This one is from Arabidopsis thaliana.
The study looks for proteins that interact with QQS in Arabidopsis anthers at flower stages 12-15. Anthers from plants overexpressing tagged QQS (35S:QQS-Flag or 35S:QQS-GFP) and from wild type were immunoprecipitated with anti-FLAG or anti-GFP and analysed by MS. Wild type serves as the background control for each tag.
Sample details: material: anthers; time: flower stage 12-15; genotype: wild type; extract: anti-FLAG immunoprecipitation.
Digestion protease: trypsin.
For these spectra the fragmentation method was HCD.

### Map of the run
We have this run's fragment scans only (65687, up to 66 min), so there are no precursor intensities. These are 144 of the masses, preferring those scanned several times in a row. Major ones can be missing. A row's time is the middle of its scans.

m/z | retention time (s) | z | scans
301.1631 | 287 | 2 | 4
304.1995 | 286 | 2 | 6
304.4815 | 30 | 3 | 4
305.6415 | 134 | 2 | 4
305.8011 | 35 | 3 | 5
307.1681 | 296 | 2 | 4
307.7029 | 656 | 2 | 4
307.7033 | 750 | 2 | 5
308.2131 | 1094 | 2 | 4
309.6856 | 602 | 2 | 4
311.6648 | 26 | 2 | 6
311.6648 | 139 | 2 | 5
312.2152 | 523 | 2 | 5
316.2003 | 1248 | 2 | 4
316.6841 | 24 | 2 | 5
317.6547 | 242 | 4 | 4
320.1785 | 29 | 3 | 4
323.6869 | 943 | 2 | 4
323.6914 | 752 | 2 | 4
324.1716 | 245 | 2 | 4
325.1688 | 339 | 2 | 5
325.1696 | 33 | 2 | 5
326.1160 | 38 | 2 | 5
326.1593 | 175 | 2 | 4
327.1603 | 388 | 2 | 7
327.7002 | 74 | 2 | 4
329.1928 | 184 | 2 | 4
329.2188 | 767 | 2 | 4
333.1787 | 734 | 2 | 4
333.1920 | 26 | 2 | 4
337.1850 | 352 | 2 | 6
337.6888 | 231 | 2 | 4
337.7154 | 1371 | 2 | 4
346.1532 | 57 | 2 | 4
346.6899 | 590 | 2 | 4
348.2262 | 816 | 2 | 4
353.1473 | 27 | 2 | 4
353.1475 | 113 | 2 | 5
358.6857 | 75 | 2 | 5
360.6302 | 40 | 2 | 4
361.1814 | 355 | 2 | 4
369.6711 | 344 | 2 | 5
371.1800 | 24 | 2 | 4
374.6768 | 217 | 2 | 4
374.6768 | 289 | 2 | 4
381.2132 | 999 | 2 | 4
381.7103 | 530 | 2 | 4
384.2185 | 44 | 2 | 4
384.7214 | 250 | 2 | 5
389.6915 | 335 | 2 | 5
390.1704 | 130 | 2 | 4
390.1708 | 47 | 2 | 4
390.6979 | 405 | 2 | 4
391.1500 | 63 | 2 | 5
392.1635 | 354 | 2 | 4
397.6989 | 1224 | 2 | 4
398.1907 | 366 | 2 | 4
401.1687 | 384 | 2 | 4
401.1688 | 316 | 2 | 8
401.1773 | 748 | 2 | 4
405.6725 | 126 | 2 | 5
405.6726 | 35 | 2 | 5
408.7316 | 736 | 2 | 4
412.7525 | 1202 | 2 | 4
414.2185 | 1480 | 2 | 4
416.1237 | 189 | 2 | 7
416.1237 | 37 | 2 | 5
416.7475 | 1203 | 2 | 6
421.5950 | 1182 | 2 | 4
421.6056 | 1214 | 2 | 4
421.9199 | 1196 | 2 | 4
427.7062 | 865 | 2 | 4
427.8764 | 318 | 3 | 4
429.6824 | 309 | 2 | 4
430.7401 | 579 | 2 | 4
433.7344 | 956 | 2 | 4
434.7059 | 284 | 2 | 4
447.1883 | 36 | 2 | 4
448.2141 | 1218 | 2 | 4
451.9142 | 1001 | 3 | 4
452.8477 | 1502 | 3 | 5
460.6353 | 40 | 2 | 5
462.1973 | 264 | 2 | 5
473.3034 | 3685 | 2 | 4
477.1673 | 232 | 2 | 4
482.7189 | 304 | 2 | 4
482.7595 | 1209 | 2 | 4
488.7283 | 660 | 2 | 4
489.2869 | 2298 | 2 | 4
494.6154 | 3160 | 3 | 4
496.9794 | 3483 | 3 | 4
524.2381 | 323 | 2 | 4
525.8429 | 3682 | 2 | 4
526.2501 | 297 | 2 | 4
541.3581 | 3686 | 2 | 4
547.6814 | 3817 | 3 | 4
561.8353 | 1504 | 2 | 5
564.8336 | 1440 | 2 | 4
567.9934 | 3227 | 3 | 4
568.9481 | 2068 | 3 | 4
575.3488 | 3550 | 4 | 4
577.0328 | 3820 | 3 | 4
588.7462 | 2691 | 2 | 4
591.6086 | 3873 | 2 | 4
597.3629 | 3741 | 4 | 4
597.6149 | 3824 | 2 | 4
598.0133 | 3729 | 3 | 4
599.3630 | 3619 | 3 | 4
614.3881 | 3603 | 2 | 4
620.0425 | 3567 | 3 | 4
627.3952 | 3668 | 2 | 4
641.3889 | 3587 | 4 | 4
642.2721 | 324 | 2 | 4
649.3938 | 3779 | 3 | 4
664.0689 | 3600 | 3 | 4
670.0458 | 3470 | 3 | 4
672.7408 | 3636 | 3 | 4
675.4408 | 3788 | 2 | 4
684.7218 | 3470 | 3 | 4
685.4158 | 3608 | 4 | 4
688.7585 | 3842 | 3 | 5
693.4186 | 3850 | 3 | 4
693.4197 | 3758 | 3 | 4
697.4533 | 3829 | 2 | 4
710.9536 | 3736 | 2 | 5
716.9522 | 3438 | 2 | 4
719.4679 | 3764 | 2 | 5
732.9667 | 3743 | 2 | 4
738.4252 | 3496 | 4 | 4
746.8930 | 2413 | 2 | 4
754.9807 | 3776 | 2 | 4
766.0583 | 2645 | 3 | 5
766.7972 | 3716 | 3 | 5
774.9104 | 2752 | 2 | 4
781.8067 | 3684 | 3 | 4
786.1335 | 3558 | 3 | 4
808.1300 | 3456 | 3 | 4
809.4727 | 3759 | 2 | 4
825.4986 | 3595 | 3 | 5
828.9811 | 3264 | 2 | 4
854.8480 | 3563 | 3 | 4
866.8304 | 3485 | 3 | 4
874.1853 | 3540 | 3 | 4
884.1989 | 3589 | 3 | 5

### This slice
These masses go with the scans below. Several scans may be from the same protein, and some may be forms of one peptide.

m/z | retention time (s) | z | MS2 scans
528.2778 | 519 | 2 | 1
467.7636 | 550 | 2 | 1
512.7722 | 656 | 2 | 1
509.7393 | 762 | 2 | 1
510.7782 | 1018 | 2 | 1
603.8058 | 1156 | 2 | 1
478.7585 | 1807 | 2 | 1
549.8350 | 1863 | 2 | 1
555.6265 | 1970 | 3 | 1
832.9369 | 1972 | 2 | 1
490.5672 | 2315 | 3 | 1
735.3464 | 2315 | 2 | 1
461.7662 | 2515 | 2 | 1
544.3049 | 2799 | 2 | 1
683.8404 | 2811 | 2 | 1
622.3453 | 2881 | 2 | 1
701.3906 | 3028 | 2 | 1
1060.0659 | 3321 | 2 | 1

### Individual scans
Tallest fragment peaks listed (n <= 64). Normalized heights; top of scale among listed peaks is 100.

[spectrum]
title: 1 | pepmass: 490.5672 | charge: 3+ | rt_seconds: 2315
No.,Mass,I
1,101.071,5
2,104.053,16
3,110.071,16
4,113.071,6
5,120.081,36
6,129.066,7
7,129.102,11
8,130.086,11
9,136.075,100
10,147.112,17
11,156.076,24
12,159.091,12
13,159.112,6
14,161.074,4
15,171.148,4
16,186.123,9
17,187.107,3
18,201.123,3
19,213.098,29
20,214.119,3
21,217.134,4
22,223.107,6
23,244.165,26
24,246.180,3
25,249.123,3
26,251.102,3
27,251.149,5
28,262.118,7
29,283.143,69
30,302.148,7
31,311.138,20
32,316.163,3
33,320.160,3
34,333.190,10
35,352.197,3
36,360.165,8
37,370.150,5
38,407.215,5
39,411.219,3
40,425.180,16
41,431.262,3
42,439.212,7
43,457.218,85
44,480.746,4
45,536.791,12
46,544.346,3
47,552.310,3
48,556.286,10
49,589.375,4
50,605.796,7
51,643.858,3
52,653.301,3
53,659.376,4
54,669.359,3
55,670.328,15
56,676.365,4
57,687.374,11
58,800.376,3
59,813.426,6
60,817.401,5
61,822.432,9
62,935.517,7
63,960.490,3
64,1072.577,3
Best match: AGMSYFHETIWK [near certain, 99%]
Protein: phosphoenolpyruvate carboxylase (AT9943_LOCUS9249, A0A7G2EJX0) (or a close relative)
Fragment ions: 101.071 (a2), 104.053 (immonium M), 110.071 (immonium H), 120.081 (immonium F), 129.066 (b2), 129.102 (y1-H2O), 130.086 (y1-NH3), 136.075 (immonium Y), 147.112 (y1), 159.091 (immonium W), 316.163 (y2-NH3), 333.190 (y2), 407.215 (y6(2+)), 480.746 (y7(2+)), 605.796 (y9(2+)), 676.365 (y5), 813.426 (y6), 960.490 (y7)

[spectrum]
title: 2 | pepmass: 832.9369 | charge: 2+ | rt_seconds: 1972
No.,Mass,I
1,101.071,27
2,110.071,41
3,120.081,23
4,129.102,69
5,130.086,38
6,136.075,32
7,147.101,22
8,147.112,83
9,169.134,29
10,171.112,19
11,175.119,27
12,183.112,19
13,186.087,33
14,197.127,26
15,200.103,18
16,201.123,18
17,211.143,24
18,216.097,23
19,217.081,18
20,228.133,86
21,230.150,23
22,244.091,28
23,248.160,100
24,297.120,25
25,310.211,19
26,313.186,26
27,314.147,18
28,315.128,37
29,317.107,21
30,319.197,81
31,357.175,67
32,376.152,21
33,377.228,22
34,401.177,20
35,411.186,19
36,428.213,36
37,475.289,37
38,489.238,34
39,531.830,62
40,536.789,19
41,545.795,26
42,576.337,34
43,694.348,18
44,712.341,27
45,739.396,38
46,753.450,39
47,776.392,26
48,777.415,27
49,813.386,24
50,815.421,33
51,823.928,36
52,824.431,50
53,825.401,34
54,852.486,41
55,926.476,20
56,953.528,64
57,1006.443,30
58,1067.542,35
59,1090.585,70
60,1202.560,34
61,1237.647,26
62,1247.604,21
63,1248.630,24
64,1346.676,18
Best match: INEAFHTLYTGVATK [near certain, 99%]
Protein: 3-hydroxyacyl-CoA dehydrogenase family protein (At3g15290, Q9LDF5)
Fragment ions: 110.071 (immonium H), 120.081 (immonium F), 129.102 (y1-H2O), 130.086 (y1-NH3), 136.075 (immonium Y), 147.112 (y1), 171.112 (int. VA), 216.097 (int. NE-CO), 228.133 (b2), 230.150 (y2-H2O), 244.091 (int. NE), 248.160 (y2), 297.120 (int. NEA-H2O), 315.128 (int. NEA), 319.197 (y3), 357.175 (b3), 411.186 (b4-NH3), 428.213 (b4), 475.289 (y5), 536.789 (y10-H2O(2+)), 545.795 (y10(2+)), 576.337 (y6), 712.341 (b6), 739.396 (y7), 776.392 (y14(2+)), 813.386 (b7), 823.928 (prec-H2O(2+)), 824.431 (prec-H2O(2+)+i), 852.486 (y8), 926.476 (b8), 953.528 (y9), 1090.585 (y10), 1237.647 (y11), 1247.604 (b11), 1346.676 (b12)

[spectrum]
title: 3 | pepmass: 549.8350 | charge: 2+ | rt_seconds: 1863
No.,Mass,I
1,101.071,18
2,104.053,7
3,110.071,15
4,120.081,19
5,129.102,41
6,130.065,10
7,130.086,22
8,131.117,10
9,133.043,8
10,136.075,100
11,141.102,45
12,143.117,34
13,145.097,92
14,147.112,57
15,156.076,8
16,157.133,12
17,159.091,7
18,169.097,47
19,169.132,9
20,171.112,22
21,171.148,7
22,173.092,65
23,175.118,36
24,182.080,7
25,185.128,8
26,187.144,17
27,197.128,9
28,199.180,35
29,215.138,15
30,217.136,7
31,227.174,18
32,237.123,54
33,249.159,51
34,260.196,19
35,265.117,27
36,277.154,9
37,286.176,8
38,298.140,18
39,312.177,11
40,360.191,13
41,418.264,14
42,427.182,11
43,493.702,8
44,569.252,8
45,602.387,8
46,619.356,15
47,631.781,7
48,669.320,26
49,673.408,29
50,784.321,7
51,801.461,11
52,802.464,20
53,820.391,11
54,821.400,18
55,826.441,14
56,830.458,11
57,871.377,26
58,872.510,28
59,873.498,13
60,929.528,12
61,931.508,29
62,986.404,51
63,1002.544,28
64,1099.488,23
Best match: ILAQSALNLR [very likely, 90%]
Protein: Phosphoenolpyruvate carboxylase 4 (PPC4, Q8GVE8)
Fragment ions: 101.071 (immonium Q), 175.118 (y1), 199.180 (a2), 227.174 (b2), 673.408 (y6), 801.461 (y7), 872.510 (y8)

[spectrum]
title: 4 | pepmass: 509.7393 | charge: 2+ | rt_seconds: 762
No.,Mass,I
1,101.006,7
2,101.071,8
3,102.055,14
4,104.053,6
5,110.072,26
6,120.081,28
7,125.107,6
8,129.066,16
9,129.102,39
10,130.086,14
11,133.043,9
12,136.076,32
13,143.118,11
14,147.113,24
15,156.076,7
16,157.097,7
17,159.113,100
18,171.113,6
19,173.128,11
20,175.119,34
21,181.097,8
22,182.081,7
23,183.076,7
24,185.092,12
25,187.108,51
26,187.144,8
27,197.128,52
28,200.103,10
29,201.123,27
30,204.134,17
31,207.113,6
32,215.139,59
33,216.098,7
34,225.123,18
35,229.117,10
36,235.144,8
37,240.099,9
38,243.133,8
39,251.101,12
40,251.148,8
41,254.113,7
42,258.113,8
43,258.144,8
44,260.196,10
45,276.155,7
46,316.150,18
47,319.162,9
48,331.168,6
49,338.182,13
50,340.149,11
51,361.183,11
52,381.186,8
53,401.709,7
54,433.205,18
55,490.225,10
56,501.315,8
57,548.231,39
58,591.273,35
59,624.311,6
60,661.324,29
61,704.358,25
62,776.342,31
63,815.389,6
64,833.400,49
Best match: EIDLDNDGK [near certain, 99%]
Protein: Calcium-dependent protein kinase 4 (CPK4, Q38869) (or a close relative)
Fragment ions: 102.055 (a1), 129.102 (y1-H2O), 130.086 (y1-NH3), 147.113 (y1), 187.108 (y2-NH3), 204.134 (y2), 215.139 (a2), 225.123 (b2-H2O), 243.133 (b2), 319.162 (y3), 340.149 (b3-H2O), 433.205 (y4), 548.231 (y5), 776.342 (y7)

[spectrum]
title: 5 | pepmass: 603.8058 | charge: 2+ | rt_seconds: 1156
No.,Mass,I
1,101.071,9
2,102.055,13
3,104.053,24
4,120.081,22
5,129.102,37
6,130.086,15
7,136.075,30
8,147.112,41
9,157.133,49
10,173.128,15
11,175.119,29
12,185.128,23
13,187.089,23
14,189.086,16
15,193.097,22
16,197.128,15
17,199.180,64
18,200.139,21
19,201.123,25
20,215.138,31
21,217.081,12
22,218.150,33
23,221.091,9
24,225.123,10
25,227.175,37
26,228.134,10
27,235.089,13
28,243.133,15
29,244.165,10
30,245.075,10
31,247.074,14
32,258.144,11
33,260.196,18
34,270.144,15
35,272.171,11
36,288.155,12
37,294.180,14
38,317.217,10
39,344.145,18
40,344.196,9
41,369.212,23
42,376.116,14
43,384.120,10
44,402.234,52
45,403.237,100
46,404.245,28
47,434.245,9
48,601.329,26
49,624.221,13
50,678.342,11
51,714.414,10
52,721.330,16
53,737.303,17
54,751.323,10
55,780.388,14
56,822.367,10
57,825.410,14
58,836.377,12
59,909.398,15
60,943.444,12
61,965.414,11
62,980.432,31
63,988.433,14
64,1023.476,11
Best match: LLASASDDGMVK [near certain, 99%]
Protein: Protein CIA1 (CIA1, O80990)
Fragment ions: 104.053 (immonium M), 129.102 (y1-H2O), 130.086 (y1-NH3), 147.112 (y1), 199.180 (a2), 227.175 (b2), 434.245 (y4), 751.323 (y7), 822.367 (y8), 909.398 (y9), 980.432 (y10)

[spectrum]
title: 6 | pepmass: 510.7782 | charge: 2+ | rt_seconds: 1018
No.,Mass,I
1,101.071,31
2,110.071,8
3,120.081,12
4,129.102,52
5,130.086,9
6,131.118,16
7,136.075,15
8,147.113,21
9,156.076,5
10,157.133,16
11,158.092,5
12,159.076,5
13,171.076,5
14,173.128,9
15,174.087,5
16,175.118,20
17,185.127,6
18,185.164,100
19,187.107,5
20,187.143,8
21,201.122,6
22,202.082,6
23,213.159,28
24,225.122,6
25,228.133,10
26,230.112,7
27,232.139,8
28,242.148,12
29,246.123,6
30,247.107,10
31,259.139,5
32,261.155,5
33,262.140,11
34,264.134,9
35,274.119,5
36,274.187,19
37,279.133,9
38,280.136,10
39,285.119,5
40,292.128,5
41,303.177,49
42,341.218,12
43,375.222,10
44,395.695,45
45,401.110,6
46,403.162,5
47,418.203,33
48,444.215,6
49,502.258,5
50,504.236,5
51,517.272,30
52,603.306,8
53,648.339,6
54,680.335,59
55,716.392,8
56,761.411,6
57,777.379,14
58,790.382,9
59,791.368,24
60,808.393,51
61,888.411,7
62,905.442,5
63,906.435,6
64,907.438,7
Best match: LVQYVDAGR [near certain, 99%]
Protein: 3-hydroxyacyl-CoA dehydrogenase family protein (At3g15290, Q9LDF5)
Fragment ions: 101.071 (immonium Q), 136.075 (immonium Y), 158.092 (y1-NH3), 175.118 (y1), 185.164 (a2), 213.159 (b2), 228.133 (int. VQ), 232.139 (y2), 259.139 (y5(2+)), 264.134 (int. QY-CO), 292.128 (int. QY), 303.177 (y3), 341.218 (b3), 395.695 (y7-H2O(2+)), 418.203 (y4), 502.258 (prec-NH3(2+)), 517.272 (y5), 680.335 (y6), 790.382 (y7-H2O), 791.368 (y7-NH3), 808.393 (y7)

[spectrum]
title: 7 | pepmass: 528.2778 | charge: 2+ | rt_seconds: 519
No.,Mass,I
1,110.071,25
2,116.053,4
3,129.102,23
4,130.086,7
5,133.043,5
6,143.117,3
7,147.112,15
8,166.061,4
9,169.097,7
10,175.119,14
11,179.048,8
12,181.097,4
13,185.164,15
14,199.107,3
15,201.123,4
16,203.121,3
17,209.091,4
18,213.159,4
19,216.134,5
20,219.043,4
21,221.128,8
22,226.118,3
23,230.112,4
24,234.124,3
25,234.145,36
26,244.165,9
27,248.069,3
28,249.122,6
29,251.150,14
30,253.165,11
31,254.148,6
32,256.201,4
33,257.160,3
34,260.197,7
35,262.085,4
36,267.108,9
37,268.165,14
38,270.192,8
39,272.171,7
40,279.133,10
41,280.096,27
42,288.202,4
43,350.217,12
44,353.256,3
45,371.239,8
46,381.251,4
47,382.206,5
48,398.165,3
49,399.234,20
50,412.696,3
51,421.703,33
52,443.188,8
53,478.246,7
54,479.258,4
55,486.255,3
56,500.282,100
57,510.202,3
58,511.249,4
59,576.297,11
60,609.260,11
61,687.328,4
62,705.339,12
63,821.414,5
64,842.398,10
Best match: VLHEGLGDSK as its M+1 isotope [very likely, 90%]
Protein: 3-hydroxyacyl-CoA dehydrogenase family protein (At3g15290, Q9LDF5)
Fragment ions: 110.071 (immonium H), 129.102 (y1-H2O), 130.086 (y1-NH3), 147.112 (y1), 185.164 (a2), 213.159 (b2), 216.134 (y2-H2O), 234.145 (y2), 350.217 (b3), 412.696 (y8-H2O(2+)), 421.703 (y8(2+)), 478.246 (y9(2+)), 479.258 (b4), 576.297 (y6), 687.328 (y7-H2O), 705.339 (y7), 821.414 (b8), 842.398 (y8)

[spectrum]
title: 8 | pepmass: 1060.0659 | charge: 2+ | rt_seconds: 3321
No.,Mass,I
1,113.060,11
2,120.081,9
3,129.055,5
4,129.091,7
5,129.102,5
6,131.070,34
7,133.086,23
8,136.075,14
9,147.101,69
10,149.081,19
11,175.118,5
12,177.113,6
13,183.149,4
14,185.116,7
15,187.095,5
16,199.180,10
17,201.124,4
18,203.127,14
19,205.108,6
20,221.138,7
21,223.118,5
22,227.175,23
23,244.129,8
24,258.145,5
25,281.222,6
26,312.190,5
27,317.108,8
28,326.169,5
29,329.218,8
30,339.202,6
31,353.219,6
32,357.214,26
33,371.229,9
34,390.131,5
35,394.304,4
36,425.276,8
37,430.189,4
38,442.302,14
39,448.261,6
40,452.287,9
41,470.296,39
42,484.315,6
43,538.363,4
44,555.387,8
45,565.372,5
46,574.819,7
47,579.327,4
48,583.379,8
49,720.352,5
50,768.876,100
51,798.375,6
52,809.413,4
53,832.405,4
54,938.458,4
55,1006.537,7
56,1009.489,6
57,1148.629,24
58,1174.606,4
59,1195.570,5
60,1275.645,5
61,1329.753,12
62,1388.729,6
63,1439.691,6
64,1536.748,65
Best match: ILLSGVPPFWAETESGIFR [near certain, 99%]
Protein: Calcium-dependent protein kinase 4 (CPK4, Q38869) (or a close relative)
Fragment ions: 120.081 (immonium F), 175.118 (y1), 199.180 (a2), 227.175 (b2), 244.129 (int. SGV), 258.145 (int. LSG), 357.214 (int. LSGV), 371.229 (int. LLSG), 484.315 (b5), 555.387 (a6), 565.372 (b6-H2O), 579.327 (y5), 583.379 (b6), 720.352 (y12(2+)), 768.876 (y13(2+)), 809.413 (y7), 938.458 (y8), 1009.489 (y9), 1195.570 (y10), 1439.691 (y12), 1536.748 (y13)

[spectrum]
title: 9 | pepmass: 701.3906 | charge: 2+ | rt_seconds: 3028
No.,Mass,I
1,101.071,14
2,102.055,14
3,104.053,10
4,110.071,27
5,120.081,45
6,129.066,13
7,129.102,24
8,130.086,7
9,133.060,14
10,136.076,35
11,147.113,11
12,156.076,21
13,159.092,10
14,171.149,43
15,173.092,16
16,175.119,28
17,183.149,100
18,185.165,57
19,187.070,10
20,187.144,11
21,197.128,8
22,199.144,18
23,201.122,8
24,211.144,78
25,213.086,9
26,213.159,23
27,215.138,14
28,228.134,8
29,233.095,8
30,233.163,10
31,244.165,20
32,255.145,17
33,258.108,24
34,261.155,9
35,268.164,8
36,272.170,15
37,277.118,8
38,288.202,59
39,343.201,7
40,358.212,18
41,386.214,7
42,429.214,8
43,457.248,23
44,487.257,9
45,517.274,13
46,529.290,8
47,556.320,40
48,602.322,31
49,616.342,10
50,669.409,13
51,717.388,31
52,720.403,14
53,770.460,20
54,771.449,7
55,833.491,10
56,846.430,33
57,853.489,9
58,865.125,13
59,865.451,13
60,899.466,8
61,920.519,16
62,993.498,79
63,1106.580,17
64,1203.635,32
Best match: VVPLFETVNDLR [near certain, 99%]
Protein: Phosphoenolpyruvate carboxylase 4 (PPC4, Q8GVE8)
Fragment ions: 102.055 (immonium E), 120.081 (immonium F), 171.149 (a2), 175.119 (y1), 199.144 (b2), 288.202 (y2), 358.212 (int. PLF), 487.257 (int. PLFE), 517.274 (y4), 602.322 (y10(2+)), 616.342 (y5), 717.388 (y6), 846.430 (y7), 993.498 (y8), 1106.580 (y9), 1203.635 (y10)

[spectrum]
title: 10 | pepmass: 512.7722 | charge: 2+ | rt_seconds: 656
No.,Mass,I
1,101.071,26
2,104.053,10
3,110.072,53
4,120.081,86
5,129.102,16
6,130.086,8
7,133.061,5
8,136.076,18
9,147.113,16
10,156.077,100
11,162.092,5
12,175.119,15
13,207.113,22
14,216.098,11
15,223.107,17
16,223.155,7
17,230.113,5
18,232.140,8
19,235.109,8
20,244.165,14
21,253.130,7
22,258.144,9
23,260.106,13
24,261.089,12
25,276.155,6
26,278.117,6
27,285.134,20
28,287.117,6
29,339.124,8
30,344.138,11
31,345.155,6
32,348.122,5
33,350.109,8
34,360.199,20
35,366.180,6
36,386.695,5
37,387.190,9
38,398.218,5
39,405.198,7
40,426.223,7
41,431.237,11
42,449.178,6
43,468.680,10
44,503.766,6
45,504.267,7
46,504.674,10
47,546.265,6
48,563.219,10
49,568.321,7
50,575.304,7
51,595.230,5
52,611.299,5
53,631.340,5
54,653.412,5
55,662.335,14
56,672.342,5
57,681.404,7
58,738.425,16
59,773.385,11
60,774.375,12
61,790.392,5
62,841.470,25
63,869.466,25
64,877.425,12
Best match: RPSQVIGMH [very likely, 95%]
Protein: 3-hydroxyacyl-CoA dehydrogenase family protein (At3g15290, Q9LDF5)
Fragment ions: 101.071 (immonium Q), 104.053 (immonium M), 110.072 (immonium H), 156.077 (y1), 287.117 (y2), 344.138 (y3), 503.766 (prec-H2O(2+)), 504.267 (prec-H2O(2+)+i), 568.321 (b5), 653.412 (a6), 681.404 (b6), 738.425 (b7), 841.470 (a8), 869.466 (b8)

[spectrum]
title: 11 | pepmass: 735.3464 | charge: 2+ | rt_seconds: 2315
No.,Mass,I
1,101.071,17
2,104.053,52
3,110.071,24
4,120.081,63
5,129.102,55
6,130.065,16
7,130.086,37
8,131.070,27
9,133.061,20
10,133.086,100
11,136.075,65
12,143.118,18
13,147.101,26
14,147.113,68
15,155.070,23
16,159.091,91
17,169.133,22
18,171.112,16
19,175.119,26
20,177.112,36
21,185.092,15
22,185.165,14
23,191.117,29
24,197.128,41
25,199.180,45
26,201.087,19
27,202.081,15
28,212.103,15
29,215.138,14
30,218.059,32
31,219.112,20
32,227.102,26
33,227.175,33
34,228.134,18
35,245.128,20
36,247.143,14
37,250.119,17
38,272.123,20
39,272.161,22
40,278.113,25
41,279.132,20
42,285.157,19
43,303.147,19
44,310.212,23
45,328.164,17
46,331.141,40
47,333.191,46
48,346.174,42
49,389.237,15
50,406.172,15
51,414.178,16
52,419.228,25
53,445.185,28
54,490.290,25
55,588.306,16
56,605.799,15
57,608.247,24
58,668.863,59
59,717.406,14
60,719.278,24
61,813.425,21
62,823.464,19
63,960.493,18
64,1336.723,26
The same neutral mass as scan 1, at another charge and at about the same time. The peaks in common include scan 1's y1, y2, y6, y7 and y9(2+).
Best match: AGMSYFHETIWK [very likely, 90%]
Protein: phosphoenolpyruvate carboxylase (AT9943_LOCUS9249, A0A7G2EJX0) (or a close relative)
Fragment ions: 101.071 (a2), 104.053 (immonium M), 110.071 (immonium H), 120.081 (immonium F), 129.102 (y1-H2O), 130.086 (y1-NH3), 136.075 (immonium Y), 147.113 (y1), 159.091 (immonium W), 333.191 (y2), 414.178 (int. FHE), 605.799 (y9(2+)), 813.425 (y6), 960.493 (y7)

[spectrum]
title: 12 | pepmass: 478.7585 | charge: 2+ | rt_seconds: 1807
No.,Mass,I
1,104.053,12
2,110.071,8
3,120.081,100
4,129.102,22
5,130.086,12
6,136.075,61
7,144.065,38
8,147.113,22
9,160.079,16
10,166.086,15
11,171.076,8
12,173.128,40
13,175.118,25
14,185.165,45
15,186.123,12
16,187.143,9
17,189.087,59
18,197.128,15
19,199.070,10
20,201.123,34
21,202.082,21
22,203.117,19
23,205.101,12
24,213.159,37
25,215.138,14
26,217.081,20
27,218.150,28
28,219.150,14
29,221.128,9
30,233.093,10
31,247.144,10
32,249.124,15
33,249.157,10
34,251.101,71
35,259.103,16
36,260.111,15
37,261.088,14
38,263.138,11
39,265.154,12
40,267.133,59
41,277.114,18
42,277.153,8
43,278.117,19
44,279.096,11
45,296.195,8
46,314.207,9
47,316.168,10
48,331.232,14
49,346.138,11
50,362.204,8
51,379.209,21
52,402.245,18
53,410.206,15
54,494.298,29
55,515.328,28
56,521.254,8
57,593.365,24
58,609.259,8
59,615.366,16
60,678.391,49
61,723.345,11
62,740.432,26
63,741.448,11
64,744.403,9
Best match: DTFVYLAK [near certain, 98%]
Protein: phosphoenolpyruvate carboxylase (AT9943_LOCUS9249, A0A7G2EJX0)
Fragment ions: 120.081 (immonium F), 129.102 (y1-H2O), 130.086 (y1-NH3), 136.075 (immonium Y), 147.113 (y1), 189.087 (a2), 199.070 (b2-H2O), 201.123 (y2-NH3), 217.081 (b2), 218.150 (y2), 314.207 (y3-NH3), 331.232 (y3), 346.138 (b3-H2O), 362.204 (y6-NH3(2+)), 410.206 (int. FVY), 494.298 (y4), 593.365 (y5), 740.432 (y6)

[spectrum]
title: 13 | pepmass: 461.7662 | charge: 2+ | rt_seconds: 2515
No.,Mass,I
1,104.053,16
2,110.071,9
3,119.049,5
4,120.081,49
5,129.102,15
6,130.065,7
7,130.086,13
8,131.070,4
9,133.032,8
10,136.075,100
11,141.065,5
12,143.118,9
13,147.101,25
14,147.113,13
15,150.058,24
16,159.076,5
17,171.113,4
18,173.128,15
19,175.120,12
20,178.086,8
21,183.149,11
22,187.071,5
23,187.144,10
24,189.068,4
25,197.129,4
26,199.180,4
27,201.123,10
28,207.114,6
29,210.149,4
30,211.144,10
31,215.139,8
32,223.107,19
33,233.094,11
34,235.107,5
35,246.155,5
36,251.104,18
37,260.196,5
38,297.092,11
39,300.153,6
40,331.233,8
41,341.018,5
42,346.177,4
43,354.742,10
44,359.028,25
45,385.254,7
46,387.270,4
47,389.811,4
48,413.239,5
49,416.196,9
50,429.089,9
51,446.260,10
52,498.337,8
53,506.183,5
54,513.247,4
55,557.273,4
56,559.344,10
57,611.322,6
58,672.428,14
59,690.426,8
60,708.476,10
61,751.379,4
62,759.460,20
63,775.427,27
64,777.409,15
Best match: YSLIDALK [near certain, 99%]
Protein: Tyrosine decarboxylase 2 (TYRDC, Q9M0G4)
Fragment ions: 129.102 (y1-H2O), 130.086 (y1-NH3), 136.075 (immonium Y), 147.113 (y1), 223.107 (a2), 233.094 (b2-H2O), 251.104 (b2), 260.196 (y2), 300.153 (int. IDA), 331.233 (y3), 346.177 (b3-H2O), 413.239 (int. LIDA), 446.260 (y4), 559.344 (y5), 672.428 (y6), 759.460 (y7)

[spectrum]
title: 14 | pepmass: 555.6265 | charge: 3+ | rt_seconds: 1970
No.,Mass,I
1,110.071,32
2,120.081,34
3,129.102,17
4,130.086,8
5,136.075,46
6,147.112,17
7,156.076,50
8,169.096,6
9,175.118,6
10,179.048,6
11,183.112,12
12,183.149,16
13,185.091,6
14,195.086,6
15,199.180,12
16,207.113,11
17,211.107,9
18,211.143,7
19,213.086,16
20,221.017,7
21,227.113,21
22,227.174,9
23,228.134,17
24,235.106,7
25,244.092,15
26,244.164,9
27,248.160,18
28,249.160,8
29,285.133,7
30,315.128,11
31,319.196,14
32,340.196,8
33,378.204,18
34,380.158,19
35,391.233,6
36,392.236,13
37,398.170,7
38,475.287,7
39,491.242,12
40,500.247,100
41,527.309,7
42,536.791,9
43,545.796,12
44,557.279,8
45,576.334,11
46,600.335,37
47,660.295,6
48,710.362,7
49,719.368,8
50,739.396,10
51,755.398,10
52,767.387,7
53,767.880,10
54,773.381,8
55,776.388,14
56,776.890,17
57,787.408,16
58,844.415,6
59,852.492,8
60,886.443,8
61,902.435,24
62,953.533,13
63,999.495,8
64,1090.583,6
The same neutral mass as scan 2, in a different charge state and at about the same time. The peaks in common include that scan's y5, y6, y7, y8, y9, y10, y10(2+) and y14(2+).
Best match: INEAFHTLYTGVATK [near certain, 99%]
Protein: 3-hydroxyacyl-CoA dehydrogenase family protein (At3g15290, Q9LDF5)
Fragment ions: 110.071 (immonium H), 120.081 (immonium F), 129.102 (y1-H2O), 130.086 (y1-NH3), 136.075 (immonium Y), 147.112 (y1), 211.107 (b2-NH3), 228.134 (b2), 248.160 (y2), 315.128 (int. NEA), 319.196 (y3), 378.204 (int. TLY), 475.287 (y5), 536.791 (y10-H2O(2+)), 545.796 (y10(2+)), 557.279 (b5-H2O), 576.334 (y6), 710.362 (y13-H2O(2+)), 719.368 (y13(2+)), 739.396 (y7), 767.387 (y14-H2O(2+)), 767.880 (y14-NH3(2+)), 776.388 (y14(2+)), 776.890 (y14(2+)+i), 852.492 (y8), 953.533 (y9), 1090.583 (y10)

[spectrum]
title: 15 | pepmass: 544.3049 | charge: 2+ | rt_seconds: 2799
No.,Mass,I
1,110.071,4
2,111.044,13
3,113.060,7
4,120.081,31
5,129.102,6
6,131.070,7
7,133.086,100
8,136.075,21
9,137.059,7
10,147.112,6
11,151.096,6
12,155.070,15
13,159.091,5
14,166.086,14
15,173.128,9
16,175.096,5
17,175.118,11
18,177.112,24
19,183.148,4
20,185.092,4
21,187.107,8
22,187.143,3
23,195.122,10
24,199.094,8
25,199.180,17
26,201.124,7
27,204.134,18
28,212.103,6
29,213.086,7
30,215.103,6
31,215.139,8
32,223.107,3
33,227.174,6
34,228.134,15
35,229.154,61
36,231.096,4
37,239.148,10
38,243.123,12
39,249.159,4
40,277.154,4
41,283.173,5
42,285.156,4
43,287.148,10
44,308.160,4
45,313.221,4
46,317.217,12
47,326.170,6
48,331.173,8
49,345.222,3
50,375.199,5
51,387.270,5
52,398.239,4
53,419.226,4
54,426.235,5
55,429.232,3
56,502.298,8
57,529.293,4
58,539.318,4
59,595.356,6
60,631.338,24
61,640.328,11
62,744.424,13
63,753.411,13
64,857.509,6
Best match: ETLIEDLVR [very likely, 90%]
Protein: Phosphoenolpyruvate carboxylase 4 (PPC4, Q8GVE8)
Fragment ions: 175.118 (y1), 213.086 (b2-H2O), 231.096 (b2), 326.170 (b3-H2O), 387.270 (y3), 502.298 (y4), 631.338 (y5), 744.424 (y6), 857.509 (y7)

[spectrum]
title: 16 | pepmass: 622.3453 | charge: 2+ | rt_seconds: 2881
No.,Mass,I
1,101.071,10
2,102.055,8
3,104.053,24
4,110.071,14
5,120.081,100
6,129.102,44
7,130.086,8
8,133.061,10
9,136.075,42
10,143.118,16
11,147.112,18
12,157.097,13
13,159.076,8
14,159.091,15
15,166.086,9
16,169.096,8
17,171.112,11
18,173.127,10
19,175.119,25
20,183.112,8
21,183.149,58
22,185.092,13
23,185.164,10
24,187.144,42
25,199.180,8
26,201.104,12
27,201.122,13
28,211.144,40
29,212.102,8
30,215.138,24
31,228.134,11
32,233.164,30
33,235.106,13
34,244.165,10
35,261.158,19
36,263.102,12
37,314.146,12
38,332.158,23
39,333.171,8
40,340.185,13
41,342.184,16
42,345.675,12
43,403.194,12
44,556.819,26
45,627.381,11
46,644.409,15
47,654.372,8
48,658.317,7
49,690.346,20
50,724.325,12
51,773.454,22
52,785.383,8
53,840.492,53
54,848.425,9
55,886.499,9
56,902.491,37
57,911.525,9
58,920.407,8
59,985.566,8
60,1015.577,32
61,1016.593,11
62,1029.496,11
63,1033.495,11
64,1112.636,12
Best match: MPLEEALTLAR [very likely, 90%]
Protein: Phosphoenolpyruvate carboxylase 4 (PPC4, Q8GVE8)
Fragment ions: 102.055 (immonium E), 104.053 (immonium M), 175.119 (y1), 201.104 (a2), 340.185 (int. PLE), 342.184 (b3), 556.819 (y10(2+)), 627.381 (y6-NH3), 644.409 (y6), 773.454 (y7), 902.491 (y8), 1015.577 (y9), 1112.636 (y10)

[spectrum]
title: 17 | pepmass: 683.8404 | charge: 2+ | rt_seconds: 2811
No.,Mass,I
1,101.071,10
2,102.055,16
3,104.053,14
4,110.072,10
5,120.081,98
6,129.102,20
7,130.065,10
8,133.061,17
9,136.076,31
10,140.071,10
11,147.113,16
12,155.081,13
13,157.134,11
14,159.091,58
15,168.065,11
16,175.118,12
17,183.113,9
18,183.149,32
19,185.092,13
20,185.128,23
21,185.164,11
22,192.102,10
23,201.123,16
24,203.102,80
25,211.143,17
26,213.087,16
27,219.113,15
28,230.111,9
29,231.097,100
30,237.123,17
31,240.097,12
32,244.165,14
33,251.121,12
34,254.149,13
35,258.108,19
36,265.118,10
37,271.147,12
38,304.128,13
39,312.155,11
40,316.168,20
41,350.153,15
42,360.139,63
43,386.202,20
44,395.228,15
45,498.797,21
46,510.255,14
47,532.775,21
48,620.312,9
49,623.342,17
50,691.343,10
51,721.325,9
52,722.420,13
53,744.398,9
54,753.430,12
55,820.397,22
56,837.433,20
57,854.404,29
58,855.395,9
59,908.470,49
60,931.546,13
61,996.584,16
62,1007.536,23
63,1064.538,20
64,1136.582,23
Best match: TEEVADVLDTFK [near certain, 99%]
Protein: phosphoenolpyruvate carboxylase (AT9943_LOCUS9249, A0A7G2EJX0)
Fragment ions: 102.055 (immonium E), 120.081 (immonium F), 129.102 (y1-H2O), 147.113 (y1), 203.102 (a2), 213.087 (b2-H2O), 231.097 (b2), 360.139 (b3), 395.228 (y3), 510.255 (y4), 623.342 (y5), 837.433 (y7), 908.470 (y8), 1007.536 (y9), 1136.582 (y10)

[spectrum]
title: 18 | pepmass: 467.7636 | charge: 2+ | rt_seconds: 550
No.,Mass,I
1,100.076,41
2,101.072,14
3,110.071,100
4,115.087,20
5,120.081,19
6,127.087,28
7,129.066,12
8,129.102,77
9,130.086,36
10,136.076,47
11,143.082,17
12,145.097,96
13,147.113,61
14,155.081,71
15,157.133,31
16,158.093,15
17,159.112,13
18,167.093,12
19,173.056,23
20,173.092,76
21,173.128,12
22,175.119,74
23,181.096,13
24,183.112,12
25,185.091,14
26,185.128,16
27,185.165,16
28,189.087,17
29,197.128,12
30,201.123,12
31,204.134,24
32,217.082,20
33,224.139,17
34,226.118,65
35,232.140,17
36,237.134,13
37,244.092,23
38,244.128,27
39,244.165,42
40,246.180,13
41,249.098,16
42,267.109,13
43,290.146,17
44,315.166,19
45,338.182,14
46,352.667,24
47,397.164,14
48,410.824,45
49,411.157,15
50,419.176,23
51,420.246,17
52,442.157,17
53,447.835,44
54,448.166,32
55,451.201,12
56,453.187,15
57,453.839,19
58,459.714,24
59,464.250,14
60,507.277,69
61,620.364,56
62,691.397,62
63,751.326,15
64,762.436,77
Best match: ATAAISSSVK [near certain, 99%]
Protein: 3-hydroxyacyl-CoA dehydrogenase family protein (At3g15290, Q9LDF5)
Fragment ions: 129.102 (y1-H2O), 130.086 (y1-NH3), 145.097 (a2), 147.113 (y1), 155.081 (b2-H2O), 173.092 (b2), 226.118 (b3-H2O), 244.128 (b3), 246.180 (y2), 315.166 (b4), 420.246 (y4), 507.277 (y5), 620.364 (y6), 691.397 (y7), 762.436 (y8)

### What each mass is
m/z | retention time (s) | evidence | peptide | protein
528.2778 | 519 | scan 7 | VLHEGLGDSK as its M+1 isotope | 3-hydroxyacyl-CoA dehydrogenase family protein (Q9LDF5)
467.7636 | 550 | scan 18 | ATAAISSSVK | 3-hydroxyacyl-CoA dehydrogenase family protein (Q9LDF5)
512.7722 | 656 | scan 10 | RPSQVIGMH | 3-hydroxyacyl-CoA dehydrogenase family protein (Q9LDF5)
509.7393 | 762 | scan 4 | EIDLDNDGK | CPK4 (or a close relative)
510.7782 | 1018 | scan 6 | LVQYVDAGR | 3-hydroxyacyl-CoA dehydrogenase family protein (Q9LDF5)
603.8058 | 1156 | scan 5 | LLASASDDGMVK | CIA1
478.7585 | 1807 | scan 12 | DTFVYLAK | phosphoenolpyruvate carboxylase (A0A7G2EJX0)
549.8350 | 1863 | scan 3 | ILAQSALNLR | PPC4
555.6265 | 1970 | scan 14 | INEAFHTLYTGVATK | 3-hydroxyacyl-CoA dehydrogenase family protein (Q9LDF5)
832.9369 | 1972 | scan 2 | INEAFHTLYTGVATK | 3-hydroxyacyl-CoA dehydrogenase family protein (Q9LDF5)
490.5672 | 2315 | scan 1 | AGMSYFHETIWK | phosphoenolpyruvate carboxylase (A0A7G2EJX0) (or a close relative)
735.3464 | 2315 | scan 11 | AGMSYFHETIWK | phosphoenolpyruvate carboxylase (A0A7G2EJX0) (or a close relative)
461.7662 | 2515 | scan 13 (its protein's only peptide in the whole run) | YSLIDALK | TYRDC (rests on one peptide)
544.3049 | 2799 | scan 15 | ETLIEDLVR | PPC4
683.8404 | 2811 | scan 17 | TEEVADVLDTFK | phosphoenolpyruvate carboxylase (A0A7G2EJX0)
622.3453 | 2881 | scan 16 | MPLEEALTLAR | PPC4
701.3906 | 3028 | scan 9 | VVPLFETVNDLR | PPC4
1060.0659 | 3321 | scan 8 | ILLSGVPPFWAETESGIFR | CPK4 (or a close relative)

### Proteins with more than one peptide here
- Scans 1, 11, 12 and 17: 3 peptides of phosphoenolpyruvate carboxylase (AT9943_LOCUS9249, A0A7G2EJX0). These scans cover residues 238-249, 501-512 and 966-973 of its 1221 residues. 1 of the peptides could also come from a close relative.
- Scans 2, 6, 7, 10, 14 and 18: 5 peptides of 3-hydroxyacyl-CoA dehydrogenase family protein (At3g15290, Q9LDF5). These scans cover residues 43-52, 133-141, 198-212, 247-256 and 263-271 of its 294 residues.
- Scans 3, 9, 15 and 16: 4 peptides of Phosphoenolpyruvate carboxylase 4 (PPC4, Q8GVE8). These scans cover residues 49-58, 80-90, 188-196 and 650-661 of its 1032 residues.
- Scans 4 and 8: 2 peptides of Calcium-dependent protein kinase 4 (CPK4, Q38869). These scans cover residues 217-235 and 443-451 of its 501 residues. Each could also come from a close relative.